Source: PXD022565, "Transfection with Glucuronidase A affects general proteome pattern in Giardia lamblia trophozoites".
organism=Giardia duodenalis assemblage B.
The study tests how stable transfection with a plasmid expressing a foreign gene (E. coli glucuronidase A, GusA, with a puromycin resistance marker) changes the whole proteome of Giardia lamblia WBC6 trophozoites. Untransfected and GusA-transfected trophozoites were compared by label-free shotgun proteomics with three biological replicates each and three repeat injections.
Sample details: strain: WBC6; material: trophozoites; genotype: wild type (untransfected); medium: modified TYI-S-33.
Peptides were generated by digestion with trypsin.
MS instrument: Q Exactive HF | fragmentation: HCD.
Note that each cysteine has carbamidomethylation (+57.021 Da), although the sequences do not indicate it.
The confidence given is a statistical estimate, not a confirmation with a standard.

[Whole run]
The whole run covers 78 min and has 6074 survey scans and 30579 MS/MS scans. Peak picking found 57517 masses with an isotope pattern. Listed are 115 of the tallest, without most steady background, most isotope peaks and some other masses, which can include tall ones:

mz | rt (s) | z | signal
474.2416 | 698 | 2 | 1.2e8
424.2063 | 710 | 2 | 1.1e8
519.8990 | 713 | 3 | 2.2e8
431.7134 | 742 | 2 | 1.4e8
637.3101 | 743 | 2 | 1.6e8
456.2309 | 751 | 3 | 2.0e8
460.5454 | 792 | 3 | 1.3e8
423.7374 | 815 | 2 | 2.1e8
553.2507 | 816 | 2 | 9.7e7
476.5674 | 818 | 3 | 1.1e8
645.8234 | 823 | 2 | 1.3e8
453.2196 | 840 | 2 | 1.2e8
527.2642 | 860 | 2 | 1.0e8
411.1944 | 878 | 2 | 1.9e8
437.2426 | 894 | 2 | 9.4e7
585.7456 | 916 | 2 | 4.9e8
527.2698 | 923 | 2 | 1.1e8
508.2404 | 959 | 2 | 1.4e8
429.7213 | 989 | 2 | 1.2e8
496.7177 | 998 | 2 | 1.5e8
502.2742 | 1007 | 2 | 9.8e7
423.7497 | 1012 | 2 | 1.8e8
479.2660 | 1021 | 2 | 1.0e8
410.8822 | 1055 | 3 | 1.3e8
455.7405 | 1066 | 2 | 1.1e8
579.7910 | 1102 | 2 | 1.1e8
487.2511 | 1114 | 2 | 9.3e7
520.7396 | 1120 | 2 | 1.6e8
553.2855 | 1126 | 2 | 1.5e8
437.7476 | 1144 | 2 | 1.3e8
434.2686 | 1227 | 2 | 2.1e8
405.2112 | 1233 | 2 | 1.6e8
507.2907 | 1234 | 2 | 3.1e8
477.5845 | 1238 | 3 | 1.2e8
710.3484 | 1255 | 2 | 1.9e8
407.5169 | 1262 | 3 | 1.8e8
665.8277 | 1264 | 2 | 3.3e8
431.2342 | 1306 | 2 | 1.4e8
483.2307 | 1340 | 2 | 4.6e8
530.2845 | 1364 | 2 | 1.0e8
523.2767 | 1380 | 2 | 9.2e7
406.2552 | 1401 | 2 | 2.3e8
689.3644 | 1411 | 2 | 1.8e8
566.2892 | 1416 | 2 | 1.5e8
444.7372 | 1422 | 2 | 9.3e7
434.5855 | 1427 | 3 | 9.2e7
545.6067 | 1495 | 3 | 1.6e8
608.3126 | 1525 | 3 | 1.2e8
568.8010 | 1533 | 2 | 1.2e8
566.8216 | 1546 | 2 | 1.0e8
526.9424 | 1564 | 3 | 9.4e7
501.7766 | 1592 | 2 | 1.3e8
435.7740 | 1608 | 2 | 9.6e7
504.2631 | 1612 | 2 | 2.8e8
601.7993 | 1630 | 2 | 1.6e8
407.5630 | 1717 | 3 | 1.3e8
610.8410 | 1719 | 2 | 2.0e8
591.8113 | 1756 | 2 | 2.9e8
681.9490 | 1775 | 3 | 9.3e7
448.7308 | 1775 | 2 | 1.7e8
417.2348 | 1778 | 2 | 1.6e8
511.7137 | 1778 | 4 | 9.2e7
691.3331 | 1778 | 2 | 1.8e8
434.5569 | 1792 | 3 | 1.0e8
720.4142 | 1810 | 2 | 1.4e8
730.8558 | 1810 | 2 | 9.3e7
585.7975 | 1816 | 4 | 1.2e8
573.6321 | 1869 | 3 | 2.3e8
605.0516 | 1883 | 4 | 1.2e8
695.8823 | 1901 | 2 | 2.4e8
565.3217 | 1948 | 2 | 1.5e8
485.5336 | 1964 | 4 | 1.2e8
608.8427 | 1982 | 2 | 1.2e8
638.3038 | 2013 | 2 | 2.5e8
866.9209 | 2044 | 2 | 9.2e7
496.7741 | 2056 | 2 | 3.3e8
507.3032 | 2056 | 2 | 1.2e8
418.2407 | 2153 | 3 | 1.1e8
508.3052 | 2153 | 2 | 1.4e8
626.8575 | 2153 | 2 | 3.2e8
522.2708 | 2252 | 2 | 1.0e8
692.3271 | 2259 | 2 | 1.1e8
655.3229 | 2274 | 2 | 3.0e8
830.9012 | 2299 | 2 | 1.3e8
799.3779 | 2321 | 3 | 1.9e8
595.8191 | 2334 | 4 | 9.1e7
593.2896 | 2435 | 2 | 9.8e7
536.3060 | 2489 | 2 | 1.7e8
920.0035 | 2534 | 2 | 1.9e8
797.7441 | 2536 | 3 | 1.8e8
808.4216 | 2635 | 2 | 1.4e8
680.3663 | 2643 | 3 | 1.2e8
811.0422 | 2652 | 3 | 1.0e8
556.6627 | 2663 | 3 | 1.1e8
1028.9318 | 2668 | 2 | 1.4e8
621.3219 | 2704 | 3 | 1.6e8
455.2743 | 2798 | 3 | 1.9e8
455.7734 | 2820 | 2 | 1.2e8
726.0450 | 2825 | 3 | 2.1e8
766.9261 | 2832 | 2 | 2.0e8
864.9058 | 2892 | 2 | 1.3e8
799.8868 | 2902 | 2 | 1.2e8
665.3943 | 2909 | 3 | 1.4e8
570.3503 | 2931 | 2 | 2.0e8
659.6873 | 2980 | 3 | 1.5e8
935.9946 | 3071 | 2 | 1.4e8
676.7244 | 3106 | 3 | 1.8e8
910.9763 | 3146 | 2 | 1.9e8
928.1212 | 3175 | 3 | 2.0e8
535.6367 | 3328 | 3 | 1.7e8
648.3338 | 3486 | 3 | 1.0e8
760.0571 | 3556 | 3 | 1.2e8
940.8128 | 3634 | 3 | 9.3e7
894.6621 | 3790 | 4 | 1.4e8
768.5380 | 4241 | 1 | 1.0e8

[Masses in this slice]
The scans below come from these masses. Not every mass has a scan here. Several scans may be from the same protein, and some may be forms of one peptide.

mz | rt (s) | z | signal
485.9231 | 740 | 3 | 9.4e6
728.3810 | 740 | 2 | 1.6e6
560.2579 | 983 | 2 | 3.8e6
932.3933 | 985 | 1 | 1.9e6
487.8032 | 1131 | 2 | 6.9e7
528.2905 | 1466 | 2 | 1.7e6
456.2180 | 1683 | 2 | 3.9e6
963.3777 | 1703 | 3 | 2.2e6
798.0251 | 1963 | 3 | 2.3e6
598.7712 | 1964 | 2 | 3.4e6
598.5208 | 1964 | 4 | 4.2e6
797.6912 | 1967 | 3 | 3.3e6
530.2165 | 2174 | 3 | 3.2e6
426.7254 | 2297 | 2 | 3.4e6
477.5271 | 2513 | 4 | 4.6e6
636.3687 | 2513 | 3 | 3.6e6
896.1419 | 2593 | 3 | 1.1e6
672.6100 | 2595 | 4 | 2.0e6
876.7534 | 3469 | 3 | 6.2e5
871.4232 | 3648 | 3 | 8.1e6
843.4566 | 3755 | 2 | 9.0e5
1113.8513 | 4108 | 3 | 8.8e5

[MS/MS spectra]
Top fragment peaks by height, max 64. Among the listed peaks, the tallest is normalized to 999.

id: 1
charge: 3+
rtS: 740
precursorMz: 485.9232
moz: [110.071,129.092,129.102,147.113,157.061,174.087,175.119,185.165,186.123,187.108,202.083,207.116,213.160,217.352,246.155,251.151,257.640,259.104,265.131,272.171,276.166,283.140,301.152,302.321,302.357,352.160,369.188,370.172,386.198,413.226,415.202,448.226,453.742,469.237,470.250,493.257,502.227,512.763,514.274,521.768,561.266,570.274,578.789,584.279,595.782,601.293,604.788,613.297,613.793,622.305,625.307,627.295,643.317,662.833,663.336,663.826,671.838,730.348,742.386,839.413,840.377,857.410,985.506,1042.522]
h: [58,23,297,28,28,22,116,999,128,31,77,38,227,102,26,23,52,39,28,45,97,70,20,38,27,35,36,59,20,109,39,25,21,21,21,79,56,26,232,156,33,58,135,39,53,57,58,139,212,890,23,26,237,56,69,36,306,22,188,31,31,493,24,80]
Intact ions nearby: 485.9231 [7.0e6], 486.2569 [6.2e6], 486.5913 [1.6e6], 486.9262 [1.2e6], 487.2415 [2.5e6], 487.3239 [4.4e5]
Putative peptide: IVSNGKDVETHTR (99%)
Labelled peaks:
* 110.07 = imm H
* 174.09 = internal SN-CO
* 175.12 = y1
* 185.17 = a2
* 186.12 = internal GK
* 187.11 = internal VS
* 202.08 = internal SN
* 207.12 = y3++
* 213.16 = b2
* 257.64 = y4++
* 259.10 = internal SNG
* 276.17 = y2
* 283.14 = internal VSN-H2O
* 301.15 = internal VSN
* 386.20 = y10+++
* 413.23 = y3
* 448.23 = y12+++
* 493.26 = y8++
* 512.76 = y9-H2O++
* 514.27 = y4
* 521.77 = y9++
* 570.27 = y10-NH3++
* 578.79 = y10++
* 613.30 = y11-H2O++
* 613.79 = y11-NH3++
* 622.31 = y11++
* 625.31 = y5-H2O
* 643.32 = y5
* 662.83 = y12-H2O++
* 663.34 = y12-H2O++ isotope
* 671.84 = y12++
* 742.39 = y6
* 840.38 = y7-NH3
* 857.41 = y7
* 985.51 = y8
* 1042.52 = y9

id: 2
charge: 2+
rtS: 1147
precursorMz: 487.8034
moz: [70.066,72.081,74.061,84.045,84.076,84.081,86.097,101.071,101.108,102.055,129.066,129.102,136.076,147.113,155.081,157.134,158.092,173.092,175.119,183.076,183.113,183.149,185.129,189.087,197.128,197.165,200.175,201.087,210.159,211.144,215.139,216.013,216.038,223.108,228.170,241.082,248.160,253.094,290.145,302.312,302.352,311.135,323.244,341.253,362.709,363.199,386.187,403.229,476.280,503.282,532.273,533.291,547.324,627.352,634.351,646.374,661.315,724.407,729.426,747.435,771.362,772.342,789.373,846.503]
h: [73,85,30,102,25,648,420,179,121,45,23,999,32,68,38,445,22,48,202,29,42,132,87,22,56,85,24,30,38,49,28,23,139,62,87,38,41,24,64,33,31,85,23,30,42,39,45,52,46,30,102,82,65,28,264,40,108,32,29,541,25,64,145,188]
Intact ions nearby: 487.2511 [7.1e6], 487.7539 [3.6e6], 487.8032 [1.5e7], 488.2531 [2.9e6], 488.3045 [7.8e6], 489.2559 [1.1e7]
Putative peptide: KVLSALSTR (99%)
Labelled peaks:
* 72.08 = imm V
* 74.06 = imm T
* 84.08 = imm K-NH3
* 86.10 = imm L/I
* 101.11 = a1
* 158.09 = y1-NH3
* 175.12 = y1
* 200.18 = a2
* 210.16 = b2-H2O
* 211.14 = b2-NH3
* 228.17 = b2
* 323.24 = b3-H2O
* 341.25 = b3
* 363.20 = y3
* 476.28 = y4
* 547.32 = y5
* 634.35 = y6
* 729.43 = y7-H2O
* 747.44 = y7
* 846.50 = y8
Looks chimeric with: AIQEEIDR, 2+, precursor 487.25. Ions: b2 185.13, y2 290.15, y3 403.23, y4 532.27, y5 661.32, y6 789.37

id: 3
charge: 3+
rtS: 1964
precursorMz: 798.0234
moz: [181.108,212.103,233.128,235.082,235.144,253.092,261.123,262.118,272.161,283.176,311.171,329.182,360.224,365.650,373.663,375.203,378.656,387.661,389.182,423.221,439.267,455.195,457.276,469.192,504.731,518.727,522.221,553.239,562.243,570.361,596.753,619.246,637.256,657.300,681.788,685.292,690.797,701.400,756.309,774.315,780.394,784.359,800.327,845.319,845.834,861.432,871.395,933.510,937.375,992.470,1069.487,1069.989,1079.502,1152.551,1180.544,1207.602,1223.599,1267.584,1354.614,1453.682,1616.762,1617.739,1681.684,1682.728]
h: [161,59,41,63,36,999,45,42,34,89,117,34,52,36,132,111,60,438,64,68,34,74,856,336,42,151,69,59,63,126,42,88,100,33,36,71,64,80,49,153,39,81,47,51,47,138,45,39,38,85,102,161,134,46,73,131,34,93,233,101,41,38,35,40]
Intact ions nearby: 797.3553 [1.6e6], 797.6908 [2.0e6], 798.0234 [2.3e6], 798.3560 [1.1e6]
Putative peptide: HDPEGTHYVSSTSMCMLPGGVK isolated at M+2 (99%)
Labelled peaks:
* 212.10 = internal PGG
* 235.08 = b2-H2O
* 253.09 = b2
* 311.17 = internal PGGV
* 360.22 = y4
* 378.66 = b7-H2O++
* 387.66 = b7++
* 457.28 = y5
* 469.19 = b8++
* 518.73 = b9++
* 553.24 = b10-H2O++
* 562.24 = b10++
* 570.36 = y6
* 596.75 = b11-H2O++
* 619.25 = b6-H2O
* 637.26 = b6
* 685.29 = internal PEGTHY
* 690.80 = b13-H2O++
* 701.40 = y7
* 756.31 = b7-H2O
* 774.32 = b7
* 861.43 = y8
* 937.38 = b8
* 992.47 = y9
* 1069.49 = y20++
* 1069.99 = y20++ isotope
* 1079.50 = y10
* 1180.54 = y11
* 1267.58 = y12
* 1354.61 = y13
* 1453.68 = y14

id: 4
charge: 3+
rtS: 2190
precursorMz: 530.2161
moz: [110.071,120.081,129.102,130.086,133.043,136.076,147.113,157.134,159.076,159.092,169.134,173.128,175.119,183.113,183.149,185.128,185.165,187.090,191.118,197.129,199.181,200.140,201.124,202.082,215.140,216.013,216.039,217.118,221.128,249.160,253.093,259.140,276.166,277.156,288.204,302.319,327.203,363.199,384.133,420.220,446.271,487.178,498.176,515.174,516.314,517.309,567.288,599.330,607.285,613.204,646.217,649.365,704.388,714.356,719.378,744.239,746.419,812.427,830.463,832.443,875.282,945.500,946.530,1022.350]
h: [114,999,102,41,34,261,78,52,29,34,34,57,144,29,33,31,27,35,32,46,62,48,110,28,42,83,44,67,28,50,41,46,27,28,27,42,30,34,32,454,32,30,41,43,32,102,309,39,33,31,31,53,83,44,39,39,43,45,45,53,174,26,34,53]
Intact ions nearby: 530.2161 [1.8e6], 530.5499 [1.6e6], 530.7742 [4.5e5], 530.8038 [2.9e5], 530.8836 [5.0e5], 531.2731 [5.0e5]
Putative peptide: MMDHMNDFFGSTR (99%)
Labelled peaks:
* 110.07 = imm H
* 120.08 = imm F
* 175.12 = y1
* 253.09 = internal DH
* 259.14 = y2-NH3
* 276.17 = y2
* 363.20 = y3
* 384.13 = internal MDH
* 420.22 = y4
* 487.18 = a4
* 498.18 = internal DHMN
* 515.17 = b4
* 567.29 = y5
* 646.22 = b5
* 714.36 = y6
* 875.28 = b7
* 1022.35 = b8

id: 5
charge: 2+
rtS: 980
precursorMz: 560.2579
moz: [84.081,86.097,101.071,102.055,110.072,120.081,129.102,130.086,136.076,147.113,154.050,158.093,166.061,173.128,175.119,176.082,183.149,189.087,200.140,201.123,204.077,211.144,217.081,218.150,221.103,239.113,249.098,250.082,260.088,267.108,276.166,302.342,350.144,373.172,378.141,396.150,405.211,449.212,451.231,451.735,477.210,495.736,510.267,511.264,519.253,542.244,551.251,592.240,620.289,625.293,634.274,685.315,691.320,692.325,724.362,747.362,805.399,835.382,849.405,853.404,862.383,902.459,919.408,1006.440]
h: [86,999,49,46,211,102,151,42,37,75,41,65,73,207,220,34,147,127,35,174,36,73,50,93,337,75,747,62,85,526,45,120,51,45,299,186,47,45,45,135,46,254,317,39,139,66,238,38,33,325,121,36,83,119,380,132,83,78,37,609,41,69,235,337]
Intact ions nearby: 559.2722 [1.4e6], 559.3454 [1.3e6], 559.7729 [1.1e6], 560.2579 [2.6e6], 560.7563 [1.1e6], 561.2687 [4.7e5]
Putative peptide: EHEVDSFTR (99%)
Labelled peaks:
* 102.06 = a1
* 110.07 = imm H
* 120.08 = imm F
* 158.09 = y1-NH3
* 175.12 = y1
* 239.11 = a2
* 249.10 = b2-H2O
* 267.11 = b2
* 276.17 = y2
* 378.14 = b3-H2O
* 396.15 = b3
* 477.21 = b4-H2O
* 495.74 = y8++
* 510.27 = y4
* 551.25 = prec-H2O++
* 592.24 = b5-H2O
* 625.29 = y5
* 724.36 = y6
* 853.40 = y7

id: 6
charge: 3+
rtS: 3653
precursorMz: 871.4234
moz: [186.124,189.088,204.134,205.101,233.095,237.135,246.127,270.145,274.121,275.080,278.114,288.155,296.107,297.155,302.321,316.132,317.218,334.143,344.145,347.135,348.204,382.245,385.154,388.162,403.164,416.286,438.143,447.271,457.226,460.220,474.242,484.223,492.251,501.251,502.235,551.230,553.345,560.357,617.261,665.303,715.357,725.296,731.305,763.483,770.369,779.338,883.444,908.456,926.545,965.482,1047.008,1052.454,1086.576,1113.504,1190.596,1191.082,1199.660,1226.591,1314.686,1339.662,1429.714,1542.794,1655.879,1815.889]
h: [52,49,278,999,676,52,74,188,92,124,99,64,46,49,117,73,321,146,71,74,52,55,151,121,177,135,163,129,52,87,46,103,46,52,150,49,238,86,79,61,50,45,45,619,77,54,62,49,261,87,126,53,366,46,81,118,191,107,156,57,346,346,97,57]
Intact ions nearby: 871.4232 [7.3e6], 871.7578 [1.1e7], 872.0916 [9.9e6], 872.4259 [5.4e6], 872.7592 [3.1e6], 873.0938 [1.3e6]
Putative peptide: TMTSVYNCILDDICYPIHVIGK (99%)
Labelled peaks:
* 186.12 = y2-H2O
* 189.09 = internal TS
* 204.13 = y2
* 205.10 = a2
* 233.10 = b2
* 237.14 = internal HV
* 246.13 = internal CI-CO
* 270.15 = internal TSV-H2O
* 274.12 = internal CI
* 275.08 = internal NC
* 278.11 = internal YN
* 288.16 = internal TSV
* 316.13 = b3-H2O
* 317.22 = y3
* 334.14 = b3
* 344.15 = internal LDD
* 348.20 = internal PIH
* 382.25 = y7++
* 388.16 = internal NCI
* 403.16 = b4-H2O
* 416.29 = y4
* 438.14 = internal YNC
* 447.27 = internal PIHV
* 457.23 = internal ILDD
* 501.25 = internal NCIL
* 502.24 = b5-H2O
* 551.23 = internal YNCI
* 553.35 = y5
* 560.36 = internal PIHVI
* 715.36 = y12++
* 763.48 = y7
* 779.34 = b7-H2O
* 908.46 = y15++
* 926.55 = y8
* 965.48 = y16++
* 1047.01 = y17++
* 1052.45 = b9-H2O
* 1086.58 = y9
* 1190.60 = y20++
* 1199.66 = y10
* 1314.69 = y11
* 1429.71 = y12
* 1542.79 = y13
* 1655.88 = y14

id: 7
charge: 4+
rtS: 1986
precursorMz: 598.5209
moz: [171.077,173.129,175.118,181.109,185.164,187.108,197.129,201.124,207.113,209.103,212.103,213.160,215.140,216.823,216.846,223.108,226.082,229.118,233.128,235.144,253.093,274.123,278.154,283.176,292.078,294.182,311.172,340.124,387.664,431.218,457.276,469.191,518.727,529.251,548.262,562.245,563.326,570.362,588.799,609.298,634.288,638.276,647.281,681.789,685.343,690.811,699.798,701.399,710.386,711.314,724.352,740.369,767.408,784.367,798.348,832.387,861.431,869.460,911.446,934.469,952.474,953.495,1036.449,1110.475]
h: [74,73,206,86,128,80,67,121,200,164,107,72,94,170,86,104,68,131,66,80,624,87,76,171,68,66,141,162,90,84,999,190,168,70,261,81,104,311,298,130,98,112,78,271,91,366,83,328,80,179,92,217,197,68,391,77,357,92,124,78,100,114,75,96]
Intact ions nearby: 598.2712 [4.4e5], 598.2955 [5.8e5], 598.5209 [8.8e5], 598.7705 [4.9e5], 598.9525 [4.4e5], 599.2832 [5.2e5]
Putative peptide: HDPEGTHYVSSTSMCMLPGGVK isolated at M+1 (90%)
Labelled peaks:
* 212.10 = internal PGG
* 253.09 = b2
* 311.17 = internal PGGV
* 387.66 = b7++
* 431.22 = y8++
* 457.28 = y5
* 469.19 = b8++
* 518.73 = b9++
* 562.25 = b10++
* 570.36 = y6
* 634.29 = y12++
* 647.28 = b12-H2O++
* 699.80 = b13++
* 701.40 = y7
* 861.43 = y8
* 1036.45 = b9

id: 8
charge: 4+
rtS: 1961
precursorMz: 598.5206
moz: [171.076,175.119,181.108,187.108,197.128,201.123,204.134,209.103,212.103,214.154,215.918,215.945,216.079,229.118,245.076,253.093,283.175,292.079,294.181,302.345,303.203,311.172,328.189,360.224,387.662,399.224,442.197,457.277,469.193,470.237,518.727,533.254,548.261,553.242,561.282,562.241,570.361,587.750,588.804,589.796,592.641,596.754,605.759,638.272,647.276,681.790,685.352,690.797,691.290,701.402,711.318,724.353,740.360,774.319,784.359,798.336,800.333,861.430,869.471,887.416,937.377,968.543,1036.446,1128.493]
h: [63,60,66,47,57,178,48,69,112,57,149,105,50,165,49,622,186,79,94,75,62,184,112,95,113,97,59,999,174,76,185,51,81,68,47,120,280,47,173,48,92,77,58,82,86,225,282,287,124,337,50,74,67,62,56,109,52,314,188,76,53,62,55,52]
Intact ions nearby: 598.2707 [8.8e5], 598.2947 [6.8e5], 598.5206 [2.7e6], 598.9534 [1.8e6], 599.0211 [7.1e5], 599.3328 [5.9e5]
Putative peptide: HDPEGTHYVSSTSMCMLPGGVK isolated at M+1 (99%)
Labelled peaks:
* 187.11 = internal VS
* 212.10 = internal PGG
* 253.09 = b2
* 292.08 = internal MC
* 303.20 = y3
* 311.17 = internal PGGV
* 360.22 = y4
* 387.66 = b7++
* 457.28 = y5
* 469.19 = b8++
* 518.73 = b9++
* 553.24 = b10-H2O++
* 562.24 = b10++
* 570.36 = y6
* 596.75 = b11-H2O++
* 605.76 = b11++
* 647.28 = b12-H2O++
* 690.80 = b13-H2O++
* 701.40 = y7
* 774.32 = b7
* 861.43 = y8
* 937.38 = b8
* 1036.45 = b9

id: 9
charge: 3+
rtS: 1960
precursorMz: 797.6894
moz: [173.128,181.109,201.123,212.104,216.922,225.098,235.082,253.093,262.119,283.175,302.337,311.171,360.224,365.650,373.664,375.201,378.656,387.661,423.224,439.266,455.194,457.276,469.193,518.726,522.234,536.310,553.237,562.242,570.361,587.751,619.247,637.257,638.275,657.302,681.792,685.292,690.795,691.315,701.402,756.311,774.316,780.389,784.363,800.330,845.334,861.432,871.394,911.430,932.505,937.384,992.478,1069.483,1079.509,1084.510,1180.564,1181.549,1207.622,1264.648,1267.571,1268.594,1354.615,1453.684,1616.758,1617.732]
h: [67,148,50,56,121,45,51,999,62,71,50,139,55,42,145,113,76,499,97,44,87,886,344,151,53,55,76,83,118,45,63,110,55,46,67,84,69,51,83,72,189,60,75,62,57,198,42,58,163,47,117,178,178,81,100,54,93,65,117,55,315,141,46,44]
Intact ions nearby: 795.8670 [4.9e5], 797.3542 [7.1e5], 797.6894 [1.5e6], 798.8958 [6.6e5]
Putative peptide: HDPEGTHYVSSTSMCMLPGGVK isolated at M+1 (99%)
Labelled peaks:
* 212.10 = internal PGG
* 225.10 = a2
* 235.08 = b2-H2O
* 253.09 = b2
* 311.17 = internal PGGV
* 360.22 = y4
* 378.66 = b7-H2O++
* 387.66 = b7++
* 457.28 = y5
* 469.19 = b8++
* 518.73 = b9++
* 522.23 = internal PEGTH
* 553.24 = b10-H2O++
* 562.24 = b10++
* 570.36 = y6
* 619.25 = b6-H2O
* 637.26 = b6
* 685.29 = internal PEGTHY
* 690.80 = b13-H2O++
* 701.40 = y7
* 756.31 = b7-H2O
* 774.32 = b7
* 845.33 = b15++
* 861.43 = y8
* 937.38 = b8
* 992.48 = y9
* 1069.48 = y20++
* 1079.51 = y10
* 1354.62 = y13
* 1453.68 = y14
* 1616.76 = y15

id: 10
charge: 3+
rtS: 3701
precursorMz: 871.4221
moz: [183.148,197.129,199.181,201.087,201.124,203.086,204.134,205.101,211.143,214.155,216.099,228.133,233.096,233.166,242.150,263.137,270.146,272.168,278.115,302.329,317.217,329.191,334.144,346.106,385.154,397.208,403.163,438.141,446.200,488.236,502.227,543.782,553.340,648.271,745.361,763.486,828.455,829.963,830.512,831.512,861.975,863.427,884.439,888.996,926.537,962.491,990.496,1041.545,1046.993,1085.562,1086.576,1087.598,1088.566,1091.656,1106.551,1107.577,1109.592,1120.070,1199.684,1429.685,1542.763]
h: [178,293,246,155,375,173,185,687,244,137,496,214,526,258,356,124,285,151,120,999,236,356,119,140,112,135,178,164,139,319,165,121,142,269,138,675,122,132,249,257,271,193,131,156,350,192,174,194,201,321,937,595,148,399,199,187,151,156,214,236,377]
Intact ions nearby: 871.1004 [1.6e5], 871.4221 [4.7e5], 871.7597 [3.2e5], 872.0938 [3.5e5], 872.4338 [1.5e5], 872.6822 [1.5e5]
The same precursor as scan 6. Shared peaks include that scan's y2, y3, y5, y7, y8, y9, y10 and y17++.
Putative peptide: TMTSVYNCILDDICYPIHVIGK (99%)
Labelled peaks:
* 204.13 = y2
* 205.10 = a2
* 233.10 = b2
* 317.22 = y3
* 334.14 = b3
* 403.16 = b4-H2O
* 438.14 = internal YNC
* 502.23 = b5-H2O
* 543.78 = y9++
* 553.34 = y5
* 763.49 = y7
* 828.46 = y14++
* 926.54 = y8
* 1046.99 = y17++
* 1086.58 = y9
* 1199.68 = y10

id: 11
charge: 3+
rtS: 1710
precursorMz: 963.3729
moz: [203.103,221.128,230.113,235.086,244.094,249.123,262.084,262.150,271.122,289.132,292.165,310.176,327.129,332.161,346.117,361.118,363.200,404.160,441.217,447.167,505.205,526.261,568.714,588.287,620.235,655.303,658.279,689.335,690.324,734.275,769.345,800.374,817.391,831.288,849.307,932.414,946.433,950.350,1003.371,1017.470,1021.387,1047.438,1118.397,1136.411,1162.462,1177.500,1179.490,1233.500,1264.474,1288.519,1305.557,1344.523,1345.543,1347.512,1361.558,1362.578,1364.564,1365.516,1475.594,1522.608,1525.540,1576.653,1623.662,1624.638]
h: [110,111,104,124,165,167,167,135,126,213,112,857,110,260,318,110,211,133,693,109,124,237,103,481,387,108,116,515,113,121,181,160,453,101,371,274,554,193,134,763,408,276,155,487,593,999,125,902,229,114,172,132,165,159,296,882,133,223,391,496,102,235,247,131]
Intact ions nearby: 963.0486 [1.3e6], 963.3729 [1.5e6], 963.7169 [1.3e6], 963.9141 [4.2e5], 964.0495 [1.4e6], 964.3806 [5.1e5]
Putative peptide: CKDTDGGDTADQTCGQCAEQTFMYK isolated at M+1 (90%)
Labelled peaks:
* 221.13 = internal TF-CO
* 230.11 = internal QT
* 244.09 = internal DQ
* 249.12 = internal TF
* 262.08 = internal TC
* 271.12 = b2-H2O
* 289.13 = b2
* 292.17 = y2-H2O
* 310.18 = y2
* 346.12 = internal CGQ
* 361.12 = internal CAE
* 404.16 = b3
* 441.22 = y3
* 447.17 = internal QTCG
* 505.21 = b4
* 568.71 = b11++
* 588.29 = y4
* 620.24 = b5
* 689.34 = y5
* 734.28 = b7
* 800.37 = y6-NH3
* 817.39 = y6
* 831.29 = b8-H2O
* 849.31 = b8
* 946.43 = y7
* 950.35 = b9
* 1003.37 = b10-H2O
* 1017.47 = y8
* 1021.39 = b10
* 1118.40 = b11-H2O
* 1136.41 = b11
* 1177.50 = y9
* 1233.50 = y22-H2O++
* 1264.47 = b12
* 1288.52 = y10-NH3
* 1305.56 = y10
* 1345.54 = y11-NH3
* 1347.51 = b13-H2O
* 1362.58 = y11
* 1365.52 = b13
* 1522.61 = y12
* 1525.54 = b14
* 1623.66 = y13

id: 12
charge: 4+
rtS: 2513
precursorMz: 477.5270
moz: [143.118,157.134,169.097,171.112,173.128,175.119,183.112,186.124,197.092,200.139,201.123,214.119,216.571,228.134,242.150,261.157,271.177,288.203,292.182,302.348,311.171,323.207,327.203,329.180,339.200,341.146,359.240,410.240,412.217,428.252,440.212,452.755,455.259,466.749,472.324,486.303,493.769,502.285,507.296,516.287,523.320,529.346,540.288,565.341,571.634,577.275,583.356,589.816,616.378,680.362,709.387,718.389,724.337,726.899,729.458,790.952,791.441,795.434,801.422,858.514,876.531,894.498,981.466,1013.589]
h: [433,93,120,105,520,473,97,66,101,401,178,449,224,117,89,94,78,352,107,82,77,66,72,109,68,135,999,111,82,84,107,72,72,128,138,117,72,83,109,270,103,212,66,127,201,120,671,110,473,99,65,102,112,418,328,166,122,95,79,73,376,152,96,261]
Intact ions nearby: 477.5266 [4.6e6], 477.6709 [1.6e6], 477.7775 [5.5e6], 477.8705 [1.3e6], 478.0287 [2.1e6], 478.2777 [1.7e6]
Putative peptide: VNIKPENVHFLSGLAIR (99%)
Labelled peaks:
* 143.12 = internal GL-CO
* 171.11 = internal GL
* 175.12 = y1
* 186.12 = a2
* 197.09 = b2-NH3
* 200.14 = internal NI-CO
* 214.12 = b2
* 228.13 = internal NI
* 242.15 = internal GLA
* 271.18 = y2-NH3
* 288.20 = y2
* 327.20 = b3
* 329.18 = internal SGLA
* 341.15 = internal PEN
* 359.24 = y3
* 440.21 = internal PENV
* 472.32 = y4
* 507.30 = y9++
* 516.29 = b9++
* 529.35 = y5
* 577.28 = internal PENVH
* 589.82 = b10++
* 616.38 = y6
* 709.39 = b13-H2O++
* 718.39 = b13++
* 724.34 = internal PENVHF
* 726.90 = y13++
* 729.46 = y7
* 790.95 = y14++
* 795.43 = b7
* 858.51 = y8-H2O
* 876.53 = y8
* 894.50 = b8
* 1013.59 = y9
Looks chimeric with: TVAVGIIQEIDKEEFKPPKGGK, 5+, precursor 477.47. Ions: b2 201.12, y3 261.16, b5 428.25, y5 486.30, y6 583.36

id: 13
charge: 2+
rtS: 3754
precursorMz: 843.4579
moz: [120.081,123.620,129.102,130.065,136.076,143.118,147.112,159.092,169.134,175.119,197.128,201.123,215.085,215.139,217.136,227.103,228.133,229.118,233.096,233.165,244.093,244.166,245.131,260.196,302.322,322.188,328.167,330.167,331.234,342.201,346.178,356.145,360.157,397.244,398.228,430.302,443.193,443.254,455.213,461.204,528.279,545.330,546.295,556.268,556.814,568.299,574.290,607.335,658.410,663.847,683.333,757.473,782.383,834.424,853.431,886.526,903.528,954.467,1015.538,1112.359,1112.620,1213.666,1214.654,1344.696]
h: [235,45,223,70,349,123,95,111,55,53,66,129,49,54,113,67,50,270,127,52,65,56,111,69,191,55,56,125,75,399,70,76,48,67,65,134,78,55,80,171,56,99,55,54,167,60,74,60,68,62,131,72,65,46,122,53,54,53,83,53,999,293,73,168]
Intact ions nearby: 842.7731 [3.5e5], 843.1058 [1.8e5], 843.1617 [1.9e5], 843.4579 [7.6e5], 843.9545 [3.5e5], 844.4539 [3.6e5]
Putative peptide: LDIMTPEEVLDVALK (99%)
Labelled peaks:
* 129.10 = y1-H2O
* 147.11 = y1
* 201.12 = a2
* 215.09 = internal MT-H2O
* 217.14 = internal IM-CO
* 227.10 = internal PE
* 229.12 = b2
* 233.10 = internal MT
* 245.13 = internal IM
* 260.20 = y2
* 328.17 = internal IMT-H2O
* 331.23 = y3
* 342.20 = b3
* 346.18 = internal IMT
* 356.15 = internal PEE
* 360.16 = internal DIM
* 430.30 = y4
* 455.21 = internal PEEV
* 461.20 = internal DIMT
* 545.33 = y5
* 546.30 = a5
* 556.81 = y10++
* 568.30 = internal PEEVL
* 574.29 = b5
* 607.34 = y11++
* 658.41 = y6
* 663.85 = y12-H2O++
* 757.47 = y7
* 782.38 = b7-H2O
* 886.53 = y8
* 1112.62 = y10
* 1213.67 = y11
* 1344.70 = y12

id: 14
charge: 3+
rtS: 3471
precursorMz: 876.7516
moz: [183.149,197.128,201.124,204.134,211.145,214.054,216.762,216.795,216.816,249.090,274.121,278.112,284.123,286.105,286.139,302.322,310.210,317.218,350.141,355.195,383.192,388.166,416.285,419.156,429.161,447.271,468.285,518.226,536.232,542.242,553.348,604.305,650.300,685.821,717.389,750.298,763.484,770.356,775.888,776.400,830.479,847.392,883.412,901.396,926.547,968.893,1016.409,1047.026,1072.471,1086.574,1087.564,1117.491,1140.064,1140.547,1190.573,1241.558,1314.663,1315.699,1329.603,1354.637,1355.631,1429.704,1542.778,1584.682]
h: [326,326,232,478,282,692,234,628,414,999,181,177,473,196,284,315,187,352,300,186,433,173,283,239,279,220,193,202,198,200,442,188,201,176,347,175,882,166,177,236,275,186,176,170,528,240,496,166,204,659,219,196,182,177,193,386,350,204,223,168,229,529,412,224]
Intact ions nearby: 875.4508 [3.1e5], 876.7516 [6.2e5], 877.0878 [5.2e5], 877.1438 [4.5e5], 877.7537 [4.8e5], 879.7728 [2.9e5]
Relative to scan 6, the neutral mass is about 15.98 Da heavier. The peaks in common include scan 6's y7, y8, y9, y11, y12, y13, y17++ and y20++.
Putative peptide: TM[+15.9949]TSVYNCILDDICYPIHVIGK (99%)
Labelled peaks:
* 204.13 = y2
* 249.09 = b2
* 286.14 = b3-CH4SO
* 317.22 = y3
* 350.14 = b3
* 388.17 = internal NCI
* 416.29 = y4
* 419.16 = b4-H2O
* 447.27 = internal PIHV
* 518.23 = b5-H2O
* 536.23 = b5
* 553.35 = y5
* 763.48 = y7
* 926.55 = y8
* 1047.03 = y17++
* 1086.57 = y9
* 1140.06 = y19++
* 1190.57 = y20++
* 1241.56 = b21++
* 1314.66 = y11
* 1429.70 = y12
* 1542.78 = y13

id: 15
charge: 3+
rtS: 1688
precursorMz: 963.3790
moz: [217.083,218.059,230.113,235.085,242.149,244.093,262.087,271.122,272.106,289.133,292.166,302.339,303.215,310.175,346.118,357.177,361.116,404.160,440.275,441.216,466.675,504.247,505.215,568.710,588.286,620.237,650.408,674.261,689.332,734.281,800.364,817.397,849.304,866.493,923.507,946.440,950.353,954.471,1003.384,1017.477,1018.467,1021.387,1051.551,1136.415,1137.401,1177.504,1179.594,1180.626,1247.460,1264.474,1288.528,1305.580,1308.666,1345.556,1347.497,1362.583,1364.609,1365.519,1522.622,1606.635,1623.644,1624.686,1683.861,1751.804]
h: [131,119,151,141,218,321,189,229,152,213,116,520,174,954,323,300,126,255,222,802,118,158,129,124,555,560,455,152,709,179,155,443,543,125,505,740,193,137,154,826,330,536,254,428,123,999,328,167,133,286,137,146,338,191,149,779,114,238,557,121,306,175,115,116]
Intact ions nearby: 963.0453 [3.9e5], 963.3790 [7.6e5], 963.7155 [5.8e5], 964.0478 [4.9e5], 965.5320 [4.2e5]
Putative peptide: CKDTDGGDTADQTCGQCAEQTFMYK isolated at M+1 (99%)
Labelled peaks:
* 217.08 = internal DT
* 218.06 = internal CG
* 230.11 = internal QT
* 244.09 = internal DQ
* 262.09 = internal TC
* 271.12 = b2-H2O
* 272.11 = b2-NH3
* 289.13 = b2
* 292.17 = y2-H2O
* 310.18 = y2
* 346.12 = internal CGQ
* 361.12 = internal CAE
* 404.16 = b3
* 441.22 = y3
* 466.68 = b9-H2O++
* 505.22 = b4
* 568.71 = b11++
* 588.29 = y4
* 620.24 = b5
* 674.26 = b13-H2O++
* 689.33 = y5
* 734.28 = b7
* 800.36 = y6-NH3
* 817.40 = y6
* 849.30 = b8
* 946.44 = y7
* 950.35 = b9
* 1003.38 = b10-H2O
* 1017.48 = y8
* 1021.39 = b10
* 1136.42 = b11
* 1177.50 = y9
* 1247.46 = b12-NH3
* 1264.47 = b12
* 1288.53 = y10-NH3
* 1305.58 = y10
* 1345.56 = y11-NH3
* 1347.50 = b13-H2O
* 1362.58 = y11
* 1365.52 = b13
* 1522.62 = y12
* 1606.64 = y13-NH3
* 1623.64 = y13

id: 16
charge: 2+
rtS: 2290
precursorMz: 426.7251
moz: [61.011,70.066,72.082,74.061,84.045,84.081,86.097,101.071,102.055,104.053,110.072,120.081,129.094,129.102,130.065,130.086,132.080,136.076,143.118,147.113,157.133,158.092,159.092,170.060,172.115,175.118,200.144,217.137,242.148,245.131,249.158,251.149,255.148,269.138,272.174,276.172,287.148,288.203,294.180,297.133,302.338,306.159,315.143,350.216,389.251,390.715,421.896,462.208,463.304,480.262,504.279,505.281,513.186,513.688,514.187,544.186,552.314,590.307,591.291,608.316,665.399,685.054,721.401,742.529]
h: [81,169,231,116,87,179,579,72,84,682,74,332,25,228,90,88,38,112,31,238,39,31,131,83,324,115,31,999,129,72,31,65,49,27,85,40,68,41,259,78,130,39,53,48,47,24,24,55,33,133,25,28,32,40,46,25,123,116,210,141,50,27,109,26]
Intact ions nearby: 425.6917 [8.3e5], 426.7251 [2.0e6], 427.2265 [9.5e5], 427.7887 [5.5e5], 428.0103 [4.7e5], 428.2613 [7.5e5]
Putative peptide: MLANFTR (70%); or another sequence or form (30%)
Labelled peaks:
* 74.06 = imm T
* 86.10 = imm L/I
* 104.05 = imm M
* 120.08 = imm F
* 158.09 = y1-NH3
* 175.12 = y1
* 217.14 = a2
* 245.13 = b2
* 269.14 = y4++
* 276.17 = y2
* 590.31 = y5-H2O
* 591.29 = y5-NH3
* 608.32 = y5
* 721.40 = y6

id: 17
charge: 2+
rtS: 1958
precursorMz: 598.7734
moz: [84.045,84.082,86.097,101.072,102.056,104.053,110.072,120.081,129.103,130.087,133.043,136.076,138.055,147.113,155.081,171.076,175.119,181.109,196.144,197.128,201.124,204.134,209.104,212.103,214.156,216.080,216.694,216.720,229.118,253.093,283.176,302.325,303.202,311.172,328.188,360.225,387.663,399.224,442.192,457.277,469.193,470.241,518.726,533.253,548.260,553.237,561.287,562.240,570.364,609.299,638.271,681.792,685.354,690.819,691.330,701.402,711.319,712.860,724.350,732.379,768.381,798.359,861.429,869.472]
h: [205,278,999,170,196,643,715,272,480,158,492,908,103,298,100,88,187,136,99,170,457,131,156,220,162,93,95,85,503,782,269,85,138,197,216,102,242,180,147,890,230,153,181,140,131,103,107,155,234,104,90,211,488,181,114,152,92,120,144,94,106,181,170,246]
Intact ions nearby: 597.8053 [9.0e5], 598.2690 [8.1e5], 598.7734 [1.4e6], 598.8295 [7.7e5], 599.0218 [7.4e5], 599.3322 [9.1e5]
Putative peptide: TSM[+15.9949]CMLPGGVK (99%)
Labelled peaks:
* 84.08 = imm K-NH3
* 86.10 = imm L/I
* 104.05 = imm M
* 129.10 = y1-H2O
* 130.09 = y1-NH3
* 133.04 = imm C(cam)
* 147.11 = y1
* 171.08 = b2-H2O
* 212.10 = internal PGG
* 303.20 = y3
* 311.17 = internal PGGV
* 360.23 = y4
* 457.28 = y5
* 548.26 = y10++
* 570.36 = y6
* 701.40 = y7
* 861.43 = y8

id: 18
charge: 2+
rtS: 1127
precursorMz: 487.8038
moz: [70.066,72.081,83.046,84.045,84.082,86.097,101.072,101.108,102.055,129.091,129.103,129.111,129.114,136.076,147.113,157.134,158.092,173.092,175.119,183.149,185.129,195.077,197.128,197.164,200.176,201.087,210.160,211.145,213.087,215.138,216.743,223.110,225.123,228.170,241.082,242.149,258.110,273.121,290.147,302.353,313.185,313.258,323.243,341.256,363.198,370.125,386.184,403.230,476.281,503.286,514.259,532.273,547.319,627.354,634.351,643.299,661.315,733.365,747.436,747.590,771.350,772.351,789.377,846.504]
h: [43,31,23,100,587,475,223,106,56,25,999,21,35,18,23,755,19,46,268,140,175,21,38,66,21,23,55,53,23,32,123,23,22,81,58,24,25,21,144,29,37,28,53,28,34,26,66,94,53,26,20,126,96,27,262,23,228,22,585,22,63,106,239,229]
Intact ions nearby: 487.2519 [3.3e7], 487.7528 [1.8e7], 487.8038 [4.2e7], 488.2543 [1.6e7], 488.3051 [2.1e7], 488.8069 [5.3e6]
Same precursor as scan 2 and at about the same time. The peaks in common include that scan's b3, y1, y3, y4, y5, y6, y7 and y8.
Putative peptide: KVLSALSTR (99%)
Labelled peaks:
* 72.08 = imm V
* 84.08 = imm K-NH3
* 86.10 = imm L/I
* 101.11 = a1
* 129.11 = imm R
* 158.09 = y1-NH3
* 175.12 = y1
* 200.18 = a2
* 210.16 = b2-H2O
* 211.15 = b2-NH3
* 228.17 = b2
* 313.26 = a3
* 323.24 = b3-H2O
* 341.26 = b3
* 363.20 = y3
* 476.28 = y4
* 547.32 = y5
* 634.35 = y6
* 747.44 = y7
* 846.50 = y8
Looks chimeric with: AIQEEIDR, 2+, precursor 487.25. Ions: b2 185.13, y2 290.15, b3 313.19, y3 403.23, y4 532.27, y5 661.32, y6 789.38

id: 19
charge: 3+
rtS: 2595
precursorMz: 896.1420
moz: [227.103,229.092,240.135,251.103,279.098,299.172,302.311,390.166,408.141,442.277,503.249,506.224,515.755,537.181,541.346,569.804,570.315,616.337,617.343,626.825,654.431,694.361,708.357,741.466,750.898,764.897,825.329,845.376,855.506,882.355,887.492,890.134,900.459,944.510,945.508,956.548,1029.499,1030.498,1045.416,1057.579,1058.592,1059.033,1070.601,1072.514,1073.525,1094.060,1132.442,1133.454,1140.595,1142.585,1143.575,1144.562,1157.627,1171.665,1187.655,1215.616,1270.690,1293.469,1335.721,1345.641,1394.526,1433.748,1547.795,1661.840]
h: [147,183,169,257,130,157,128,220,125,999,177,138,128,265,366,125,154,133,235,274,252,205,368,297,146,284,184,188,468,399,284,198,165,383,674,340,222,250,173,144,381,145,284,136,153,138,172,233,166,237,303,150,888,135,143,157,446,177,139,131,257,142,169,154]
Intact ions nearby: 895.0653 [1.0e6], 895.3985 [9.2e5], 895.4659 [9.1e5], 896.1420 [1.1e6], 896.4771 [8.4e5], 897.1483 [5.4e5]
Putative peptide: KQEIAGFLHNNYLSNTNSIVPVAR isolated at M+1 (99%)
Labelled peaks:
* 229.09 = internal NN
* 240.14 = b2-NH3
* 442.28 = y4
* 541.35 = y5
* 569.80 = b10++
* 570.32 = b5
* 626.83 = b11++
* 654.43 = y6
* 708.36 = b12++
* 741.47 = y7
* 764.90 = b13++
* 855.51 = y8
* 887.49 = b8
* 890.13 = prec-NH3+++
* 956.55 = y9
* 1070.60 = y10
* 1094.06 = y20++
* 1140.60 = y11-NH3
* 1157.63 = y11
* 1270.69 = y12
* 1433.75 = y13
* 1547.80 = y14
* 1661.84 = y15

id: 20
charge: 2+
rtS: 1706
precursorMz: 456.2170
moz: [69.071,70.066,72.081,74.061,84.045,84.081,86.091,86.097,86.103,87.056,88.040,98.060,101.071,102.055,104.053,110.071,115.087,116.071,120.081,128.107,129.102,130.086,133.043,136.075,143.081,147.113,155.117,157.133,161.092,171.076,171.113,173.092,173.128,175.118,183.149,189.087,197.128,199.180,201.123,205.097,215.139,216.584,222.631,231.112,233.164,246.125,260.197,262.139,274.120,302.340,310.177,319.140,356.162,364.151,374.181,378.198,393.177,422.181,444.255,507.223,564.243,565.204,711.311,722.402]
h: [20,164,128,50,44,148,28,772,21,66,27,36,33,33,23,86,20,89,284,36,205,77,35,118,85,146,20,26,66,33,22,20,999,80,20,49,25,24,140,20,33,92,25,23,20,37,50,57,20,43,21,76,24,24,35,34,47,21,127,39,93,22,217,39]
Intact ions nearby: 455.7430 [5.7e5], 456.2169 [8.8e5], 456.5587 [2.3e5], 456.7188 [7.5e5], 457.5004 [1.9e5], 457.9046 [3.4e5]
Putative peptide: SIFGNMDK (99%)
Labelled peaks:
* 84.08 = imm K-NH3
* 86.10 = imm L/I
* 87.06 = imm N
* 88.04 = imm D
* 104.05 = imm M
* 120.08 = imm F
* 129.10 = y1-H2O
* 130.09 = y1-NH3
* 147.11 = y1
* 173.13 = a2
* 201.12 = b2
* 205.10 = internal FG
* 262.14 = y2
* 319.14 = internal FGN
* 356.16 = y6++
* 393.18 = y3
* 507.22 = y4
* 564.24 = y5
* 711.31 = y6

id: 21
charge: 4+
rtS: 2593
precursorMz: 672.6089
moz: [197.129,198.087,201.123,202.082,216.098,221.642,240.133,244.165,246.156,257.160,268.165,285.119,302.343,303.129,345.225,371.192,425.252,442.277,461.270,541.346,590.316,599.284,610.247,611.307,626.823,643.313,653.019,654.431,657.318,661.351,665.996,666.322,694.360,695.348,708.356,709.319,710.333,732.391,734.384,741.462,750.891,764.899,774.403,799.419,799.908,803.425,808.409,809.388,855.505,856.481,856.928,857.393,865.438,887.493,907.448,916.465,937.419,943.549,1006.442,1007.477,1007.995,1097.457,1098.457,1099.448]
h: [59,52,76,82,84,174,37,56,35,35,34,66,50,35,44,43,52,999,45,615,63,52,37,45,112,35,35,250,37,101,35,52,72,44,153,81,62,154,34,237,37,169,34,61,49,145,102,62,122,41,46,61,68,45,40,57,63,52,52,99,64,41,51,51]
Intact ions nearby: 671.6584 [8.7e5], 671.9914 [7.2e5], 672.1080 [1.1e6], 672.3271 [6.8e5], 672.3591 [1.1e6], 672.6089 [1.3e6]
Putative peptide: KQEIAGFLHNNYLSNTNSIVPVAR isolated at M+2 (98%)
Labelled peaks:
* 197.13 = internal VP
* 198.09 = internal NT-H2O
* 201.12 = internal LS
* 202.08 = internal SN
* 216.10 = internal NT
* 221.64 = y4++
* 240.13 = b2-NH3
* 246.16 = y2
* 257.16 = b2
* 268.17 = internal PVA
* 285.12 = internal SNT-H2O
* 303.13 = internal SNT
* 345.23 = y3
* 371.19 = internal QEI
* 425.25 = y4-NH3
* 442.28 = y4
* 541.35 = y5
* 626.82 = b11++
* 654.43 = y6
* 708.36 = b12++
* 741.46 = y7
* 764.90 = b13++
* 799.91 = b14-NH3++
* 808.41 = b14++
* 855.51 = y8
* 856.93 = b15-NH3++
* 865.44 = b15++
* 887.49 = b8
* 907.45 = b16-NH3++

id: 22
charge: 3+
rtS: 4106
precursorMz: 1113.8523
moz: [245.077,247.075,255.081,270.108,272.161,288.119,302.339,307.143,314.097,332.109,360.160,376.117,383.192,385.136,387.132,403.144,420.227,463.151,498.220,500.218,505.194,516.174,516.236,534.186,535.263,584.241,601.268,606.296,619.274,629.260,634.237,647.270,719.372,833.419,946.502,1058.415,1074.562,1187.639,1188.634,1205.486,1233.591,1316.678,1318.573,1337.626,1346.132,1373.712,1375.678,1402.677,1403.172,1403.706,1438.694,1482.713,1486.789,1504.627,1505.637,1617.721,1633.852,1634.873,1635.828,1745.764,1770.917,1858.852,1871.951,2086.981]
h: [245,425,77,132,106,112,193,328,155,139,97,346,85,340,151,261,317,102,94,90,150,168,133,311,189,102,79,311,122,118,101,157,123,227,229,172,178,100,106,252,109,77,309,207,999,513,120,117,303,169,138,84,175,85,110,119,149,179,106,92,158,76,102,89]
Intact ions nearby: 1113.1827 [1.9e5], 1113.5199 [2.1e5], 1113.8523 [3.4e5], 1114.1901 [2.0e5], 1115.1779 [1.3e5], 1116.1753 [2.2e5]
Putative peptide: MDESALPEYDEWTHFIGELQLNIADLCK isolated at M+2 (99%)
Labelled peaks:
* 245.08 = internal DE
* 247.08 = b2
* 270.11 = internal ESA-H2O
* 272.16 = internal SAL
* 288.12 = internal ESA
* 307.14 = y2
* 314.10 = internal DES-H2O
* 332.11 = internal DES
* 376.12 = b3
* 403.14 = internal DESA
* 420.23 = y3
* 463.15 = b4
* 505.19 = internal PEYD
* 516.17 = b5-H2O
* 534.19 = b5
* 535.26 = y4
* 606.30 = y5
* 619.27 = a6
* 629.26 = b6-H2O
* 634.24 = internal PEYDE
* 647.27 = b6
* 719.37 = y6
* 833.42 = y7
* 946.50 = y8
* 1074.56 = y9
* 1187.64 = y10
* 1188.63 = y10 isotope
* 1316.68 = y11
* 1337.63 = y22-NH3++
* 1346.13 = y22++
* 1373.71 = y12
* 1402.68 = y23++
* 1403.17 = y23++ isotope
* 1486.79 = y13
* 1633.85 = y14
* 1770.92 = y15
* 1871.95 = y16

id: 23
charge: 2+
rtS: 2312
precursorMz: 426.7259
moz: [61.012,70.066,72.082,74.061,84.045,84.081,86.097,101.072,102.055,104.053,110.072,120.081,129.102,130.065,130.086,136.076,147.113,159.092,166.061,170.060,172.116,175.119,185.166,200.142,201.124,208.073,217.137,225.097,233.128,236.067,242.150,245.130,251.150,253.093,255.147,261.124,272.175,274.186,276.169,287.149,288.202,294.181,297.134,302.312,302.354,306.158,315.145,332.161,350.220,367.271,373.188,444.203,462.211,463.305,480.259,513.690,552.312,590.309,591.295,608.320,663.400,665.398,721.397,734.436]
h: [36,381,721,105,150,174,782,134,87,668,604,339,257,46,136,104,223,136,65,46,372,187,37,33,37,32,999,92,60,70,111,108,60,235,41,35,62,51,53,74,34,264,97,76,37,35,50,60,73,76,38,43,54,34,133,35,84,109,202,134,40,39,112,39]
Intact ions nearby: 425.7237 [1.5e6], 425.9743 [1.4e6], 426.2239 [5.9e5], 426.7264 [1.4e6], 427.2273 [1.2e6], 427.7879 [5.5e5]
Putative peptide: none found

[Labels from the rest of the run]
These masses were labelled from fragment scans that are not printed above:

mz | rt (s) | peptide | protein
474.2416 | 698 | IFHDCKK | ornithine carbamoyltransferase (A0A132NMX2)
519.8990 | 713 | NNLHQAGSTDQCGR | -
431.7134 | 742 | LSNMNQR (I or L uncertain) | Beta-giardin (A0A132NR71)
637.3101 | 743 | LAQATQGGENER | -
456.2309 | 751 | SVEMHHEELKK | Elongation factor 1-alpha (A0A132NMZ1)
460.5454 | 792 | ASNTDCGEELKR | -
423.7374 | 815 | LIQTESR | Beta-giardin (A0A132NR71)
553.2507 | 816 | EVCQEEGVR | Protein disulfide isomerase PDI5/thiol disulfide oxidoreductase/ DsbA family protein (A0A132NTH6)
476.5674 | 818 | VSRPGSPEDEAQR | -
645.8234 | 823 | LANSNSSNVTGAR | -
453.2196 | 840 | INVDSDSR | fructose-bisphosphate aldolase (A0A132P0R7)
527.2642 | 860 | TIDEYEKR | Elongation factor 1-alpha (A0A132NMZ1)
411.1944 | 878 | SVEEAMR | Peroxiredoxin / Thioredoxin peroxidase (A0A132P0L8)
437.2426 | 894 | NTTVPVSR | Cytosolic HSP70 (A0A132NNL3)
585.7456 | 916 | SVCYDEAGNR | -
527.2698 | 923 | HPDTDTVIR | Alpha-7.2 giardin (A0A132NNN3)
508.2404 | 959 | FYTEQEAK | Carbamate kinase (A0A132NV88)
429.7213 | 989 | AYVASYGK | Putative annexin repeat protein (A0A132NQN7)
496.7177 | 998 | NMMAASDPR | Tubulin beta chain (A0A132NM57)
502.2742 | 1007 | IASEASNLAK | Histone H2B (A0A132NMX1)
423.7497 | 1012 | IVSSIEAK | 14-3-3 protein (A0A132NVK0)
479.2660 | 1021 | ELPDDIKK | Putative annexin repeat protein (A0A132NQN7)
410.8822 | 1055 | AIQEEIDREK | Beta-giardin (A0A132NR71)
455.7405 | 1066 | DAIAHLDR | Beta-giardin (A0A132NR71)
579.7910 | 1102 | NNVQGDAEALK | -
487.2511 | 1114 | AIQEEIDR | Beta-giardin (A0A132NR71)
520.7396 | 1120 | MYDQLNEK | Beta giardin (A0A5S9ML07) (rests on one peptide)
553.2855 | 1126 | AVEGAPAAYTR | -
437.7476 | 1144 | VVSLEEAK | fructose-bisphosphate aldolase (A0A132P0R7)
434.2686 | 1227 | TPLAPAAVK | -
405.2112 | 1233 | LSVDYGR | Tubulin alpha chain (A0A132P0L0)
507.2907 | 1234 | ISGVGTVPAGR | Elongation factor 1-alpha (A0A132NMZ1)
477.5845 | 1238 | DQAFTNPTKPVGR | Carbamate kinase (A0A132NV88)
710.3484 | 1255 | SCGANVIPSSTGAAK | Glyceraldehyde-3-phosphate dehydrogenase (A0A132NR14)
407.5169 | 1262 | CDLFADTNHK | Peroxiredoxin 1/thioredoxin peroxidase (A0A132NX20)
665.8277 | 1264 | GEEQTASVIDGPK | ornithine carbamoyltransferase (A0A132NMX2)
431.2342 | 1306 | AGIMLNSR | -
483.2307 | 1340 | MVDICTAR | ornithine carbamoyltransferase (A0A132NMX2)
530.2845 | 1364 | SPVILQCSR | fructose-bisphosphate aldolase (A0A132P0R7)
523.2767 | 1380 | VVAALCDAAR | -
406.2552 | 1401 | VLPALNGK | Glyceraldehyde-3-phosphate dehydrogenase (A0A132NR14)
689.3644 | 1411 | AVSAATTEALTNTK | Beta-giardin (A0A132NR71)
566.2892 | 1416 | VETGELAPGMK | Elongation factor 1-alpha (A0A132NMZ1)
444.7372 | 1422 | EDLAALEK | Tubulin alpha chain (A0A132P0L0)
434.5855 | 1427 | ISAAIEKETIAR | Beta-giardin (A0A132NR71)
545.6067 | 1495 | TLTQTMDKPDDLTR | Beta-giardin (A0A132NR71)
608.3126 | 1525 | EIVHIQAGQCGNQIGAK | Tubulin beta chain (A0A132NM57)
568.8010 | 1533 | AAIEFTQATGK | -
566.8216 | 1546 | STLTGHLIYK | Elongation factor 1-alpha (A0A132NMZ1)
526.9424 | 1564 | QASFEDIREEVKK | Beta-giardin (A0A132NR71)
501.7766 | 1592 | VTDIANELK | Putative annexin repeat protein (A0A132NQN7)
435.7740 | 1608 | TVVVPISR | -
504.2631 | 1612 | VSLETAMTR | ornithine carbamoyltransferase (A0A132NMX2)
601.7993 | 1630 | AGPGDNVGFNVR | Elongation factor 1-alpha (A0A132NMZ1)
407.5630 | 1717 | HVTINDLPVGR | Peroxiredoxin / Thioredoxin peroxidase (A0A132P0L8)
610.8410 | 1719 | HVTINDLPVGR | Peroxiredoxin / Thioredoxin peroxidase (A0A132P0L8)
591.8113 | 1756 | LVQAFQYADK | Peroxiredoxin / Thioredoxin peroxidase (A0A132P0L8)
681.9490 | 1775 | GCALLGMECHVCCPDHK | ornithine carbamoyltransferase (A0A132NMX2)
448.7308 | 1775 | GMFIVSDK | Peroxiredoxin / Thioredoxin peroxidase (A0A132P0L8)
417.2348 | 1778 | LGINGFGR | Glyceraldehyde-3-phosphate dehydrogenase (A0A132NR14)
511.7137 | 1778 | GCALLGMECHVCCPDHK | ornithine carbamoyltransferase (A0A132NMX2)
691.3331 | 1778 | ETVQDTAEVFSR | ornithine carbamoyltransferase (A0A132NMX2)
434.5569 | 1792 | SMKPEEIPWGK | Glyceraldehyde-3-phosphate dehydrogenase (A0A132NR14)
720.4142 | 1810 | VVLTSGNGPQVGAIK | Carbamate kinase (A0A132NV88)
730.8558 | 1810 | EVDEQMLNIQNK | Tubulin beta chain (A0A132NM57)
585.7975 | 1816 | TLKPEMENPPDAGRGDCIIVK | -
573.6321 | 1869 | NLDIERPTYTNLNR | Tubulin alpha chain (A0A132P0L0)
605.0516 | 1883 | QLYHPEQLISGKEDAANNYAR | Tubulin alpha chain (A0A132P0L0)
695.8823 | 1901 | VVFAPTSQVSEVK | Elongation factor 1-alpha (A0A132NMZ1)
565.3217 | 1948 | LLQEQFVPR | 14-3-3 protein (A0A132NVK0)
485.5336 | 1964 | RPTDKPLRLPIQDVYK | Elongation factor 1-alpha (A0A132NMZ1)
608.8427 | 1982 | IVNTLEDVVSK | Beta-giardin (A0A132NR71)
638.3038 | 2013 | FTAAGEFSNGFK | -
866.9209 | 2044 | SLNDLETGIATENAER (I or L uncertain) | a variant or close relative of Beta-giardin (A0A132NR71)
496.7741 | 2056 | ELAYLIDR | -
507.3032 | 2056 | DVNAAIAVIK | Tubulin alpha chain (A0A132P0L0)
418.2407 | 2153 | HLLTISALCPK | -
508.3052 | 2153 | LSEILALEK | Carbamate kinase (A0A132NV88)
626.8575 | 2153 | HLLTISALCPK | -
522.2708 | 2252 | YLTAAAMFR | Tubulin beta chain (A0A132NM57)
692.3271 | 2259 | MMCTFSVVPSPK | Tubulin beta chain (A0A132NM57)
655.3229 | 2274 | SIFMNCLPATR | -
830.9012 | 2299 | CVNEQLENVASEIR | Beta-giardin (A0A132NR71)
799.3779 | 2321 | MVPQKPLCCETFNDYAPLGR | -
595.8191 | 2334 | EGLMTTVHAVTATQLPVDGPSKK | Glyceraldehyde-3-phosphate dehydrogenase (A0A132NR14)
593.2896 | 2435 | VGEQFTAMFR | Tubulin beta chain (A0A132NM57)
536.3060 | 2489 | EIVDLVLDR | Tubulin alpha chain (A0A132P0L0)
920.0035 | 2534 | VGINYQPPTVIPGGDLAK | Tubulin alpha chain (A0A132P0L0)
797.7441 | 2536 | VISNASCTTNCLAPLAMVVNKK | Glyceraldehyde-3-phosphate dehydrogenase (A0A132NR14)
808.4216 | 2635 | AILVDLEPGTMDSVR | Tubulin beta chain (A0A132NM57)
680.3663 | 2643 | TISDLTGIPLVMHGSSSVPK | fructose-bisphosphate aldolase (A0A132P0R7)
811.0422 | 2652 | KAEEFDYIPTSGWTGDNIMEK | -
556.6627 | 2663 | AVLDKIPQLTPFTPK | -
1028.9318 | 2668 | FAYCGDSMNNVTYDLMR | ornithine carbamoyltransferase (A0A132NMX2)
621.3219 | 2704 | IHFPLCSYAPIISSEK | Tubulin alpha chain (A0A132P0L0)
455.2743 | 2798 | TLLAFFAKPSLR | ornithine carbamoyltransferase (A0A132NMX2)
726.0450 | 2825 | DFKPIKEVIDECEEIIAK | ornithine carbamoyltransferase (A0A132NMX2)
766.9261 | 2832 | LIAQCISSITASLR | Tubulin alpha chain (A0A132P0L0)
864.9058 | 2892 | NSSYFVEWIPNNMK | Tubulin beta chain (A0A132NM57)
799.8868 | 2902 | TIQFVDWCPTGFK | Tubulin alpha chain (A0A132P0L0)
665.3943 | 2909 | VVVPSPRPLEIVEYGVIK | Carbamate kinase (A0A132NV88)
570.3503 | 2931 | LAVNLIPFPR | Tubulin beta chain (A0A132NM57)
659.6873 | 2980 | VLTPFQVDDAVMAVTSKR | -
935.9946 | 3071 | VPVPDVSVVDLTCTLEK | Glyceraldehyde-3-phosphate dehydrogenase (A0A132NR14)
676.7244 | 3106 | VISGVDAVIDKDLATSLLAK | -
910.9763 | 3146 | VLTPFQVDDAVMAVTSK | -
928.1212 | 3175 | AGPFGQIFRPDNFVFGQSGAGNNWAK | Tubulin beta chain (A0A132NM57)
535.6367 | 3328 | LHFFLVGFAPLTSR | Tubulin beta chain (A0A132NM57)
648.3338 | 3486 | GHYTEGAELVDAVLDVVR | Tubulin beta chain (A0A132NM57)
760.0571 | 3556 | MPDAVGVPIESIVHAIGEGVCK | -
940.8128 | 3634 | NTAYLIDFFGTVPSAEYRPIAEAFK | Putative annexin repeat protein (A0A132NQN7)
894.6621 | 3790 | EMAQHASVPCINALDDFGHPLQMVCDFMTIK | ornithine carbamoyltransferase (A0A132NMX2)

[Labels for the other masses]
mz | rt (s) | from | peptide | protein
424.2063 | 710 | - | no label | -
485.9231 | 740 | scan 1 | IVSNGKDVETHTR | Uncharacterized protein (A0A132NMD2)
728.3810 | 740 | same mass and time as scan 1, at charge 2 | IVSNGKDVETHTR | Uncharacterized protein (A0A132NMD2)
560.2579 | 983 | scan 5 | EHEVDSFTR | Uncharacterized protein (A0A132NMD2)
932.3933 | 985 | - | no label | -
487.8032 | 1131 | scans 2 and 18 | KVLSALSTR | -
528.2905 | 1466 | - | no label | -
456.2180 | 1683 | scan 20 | SIFGNMDK | Uncharacterized protein (A0A132NMD2)
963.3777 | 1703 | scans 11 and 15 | CKDTDGGDTADQTCGQCAEQTFMYK isolated at M+1 | -
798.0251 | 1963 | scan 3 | HDPEGTHYVSSTSMCMLPGGVK isolated at M+2 | Uncharacterized protein (A0A132NMD2)
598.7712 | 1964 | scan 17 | TSM[+15.9949]CMLPGGVK | Uncharacterized protein (A0A132NMD2)
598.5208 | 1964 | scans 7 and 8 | HDPEGTHYVSSTSMCMLPGGVK isolated at M+1 | Uncharacterized protein (A0A132NMD2)
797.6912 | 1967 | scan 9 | HDPEGTHYVSSTSMCMLPGGVK isolated at M+1 | Uncharacterized protein (A0A132NMD2)
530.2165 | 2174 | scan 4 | MMDHMNDFFGSTR | Uncharacterized protein (A0A132NMD2)
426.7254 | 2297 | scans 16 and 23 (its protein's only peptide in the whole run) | MLANFTR (uncertain) | Uncharacterized protein (A0A132NYV3), if the peptide is right (rests on one peptide)
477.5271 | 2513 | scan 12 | VNIKPENVHFLSGLAIR | -
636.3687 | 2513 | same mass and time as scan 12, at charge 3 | VNIKPENVHFLSGLAIR | -
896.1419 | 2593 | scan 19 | KQEIAGFLHNNYLSNTNSIVPVAR isolated at M+1 | -
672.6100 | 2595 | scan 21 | KQEIAGFLHNNYLSNTNSIVPVAR isolated at M+2 | -
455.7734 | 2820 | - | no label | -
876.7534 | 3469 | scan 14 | TM[+15.9949]TSVYNCILDDICYPIHVIGK | -
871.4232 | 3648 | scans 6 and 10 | TMTSVYNCILDDICYPIHVIGK | -
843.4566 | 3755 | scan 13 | LDIMTPEEVLDVALK | -
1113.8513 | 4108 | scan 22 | MDESALPEYDEWTHFIGELQLNIADLCK isolated at M+2 | -
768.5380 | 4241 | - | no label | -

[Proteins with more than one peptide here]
- Scans 1, 3, 4, 5, 7, 8, 9, 17 and 20: 6 peptides of Uncharacterized protein (QR46_4797, A0A132NMD2). These scans cover residues 60-80, 87-108, 114-126 and 157-165 of its 260 residues.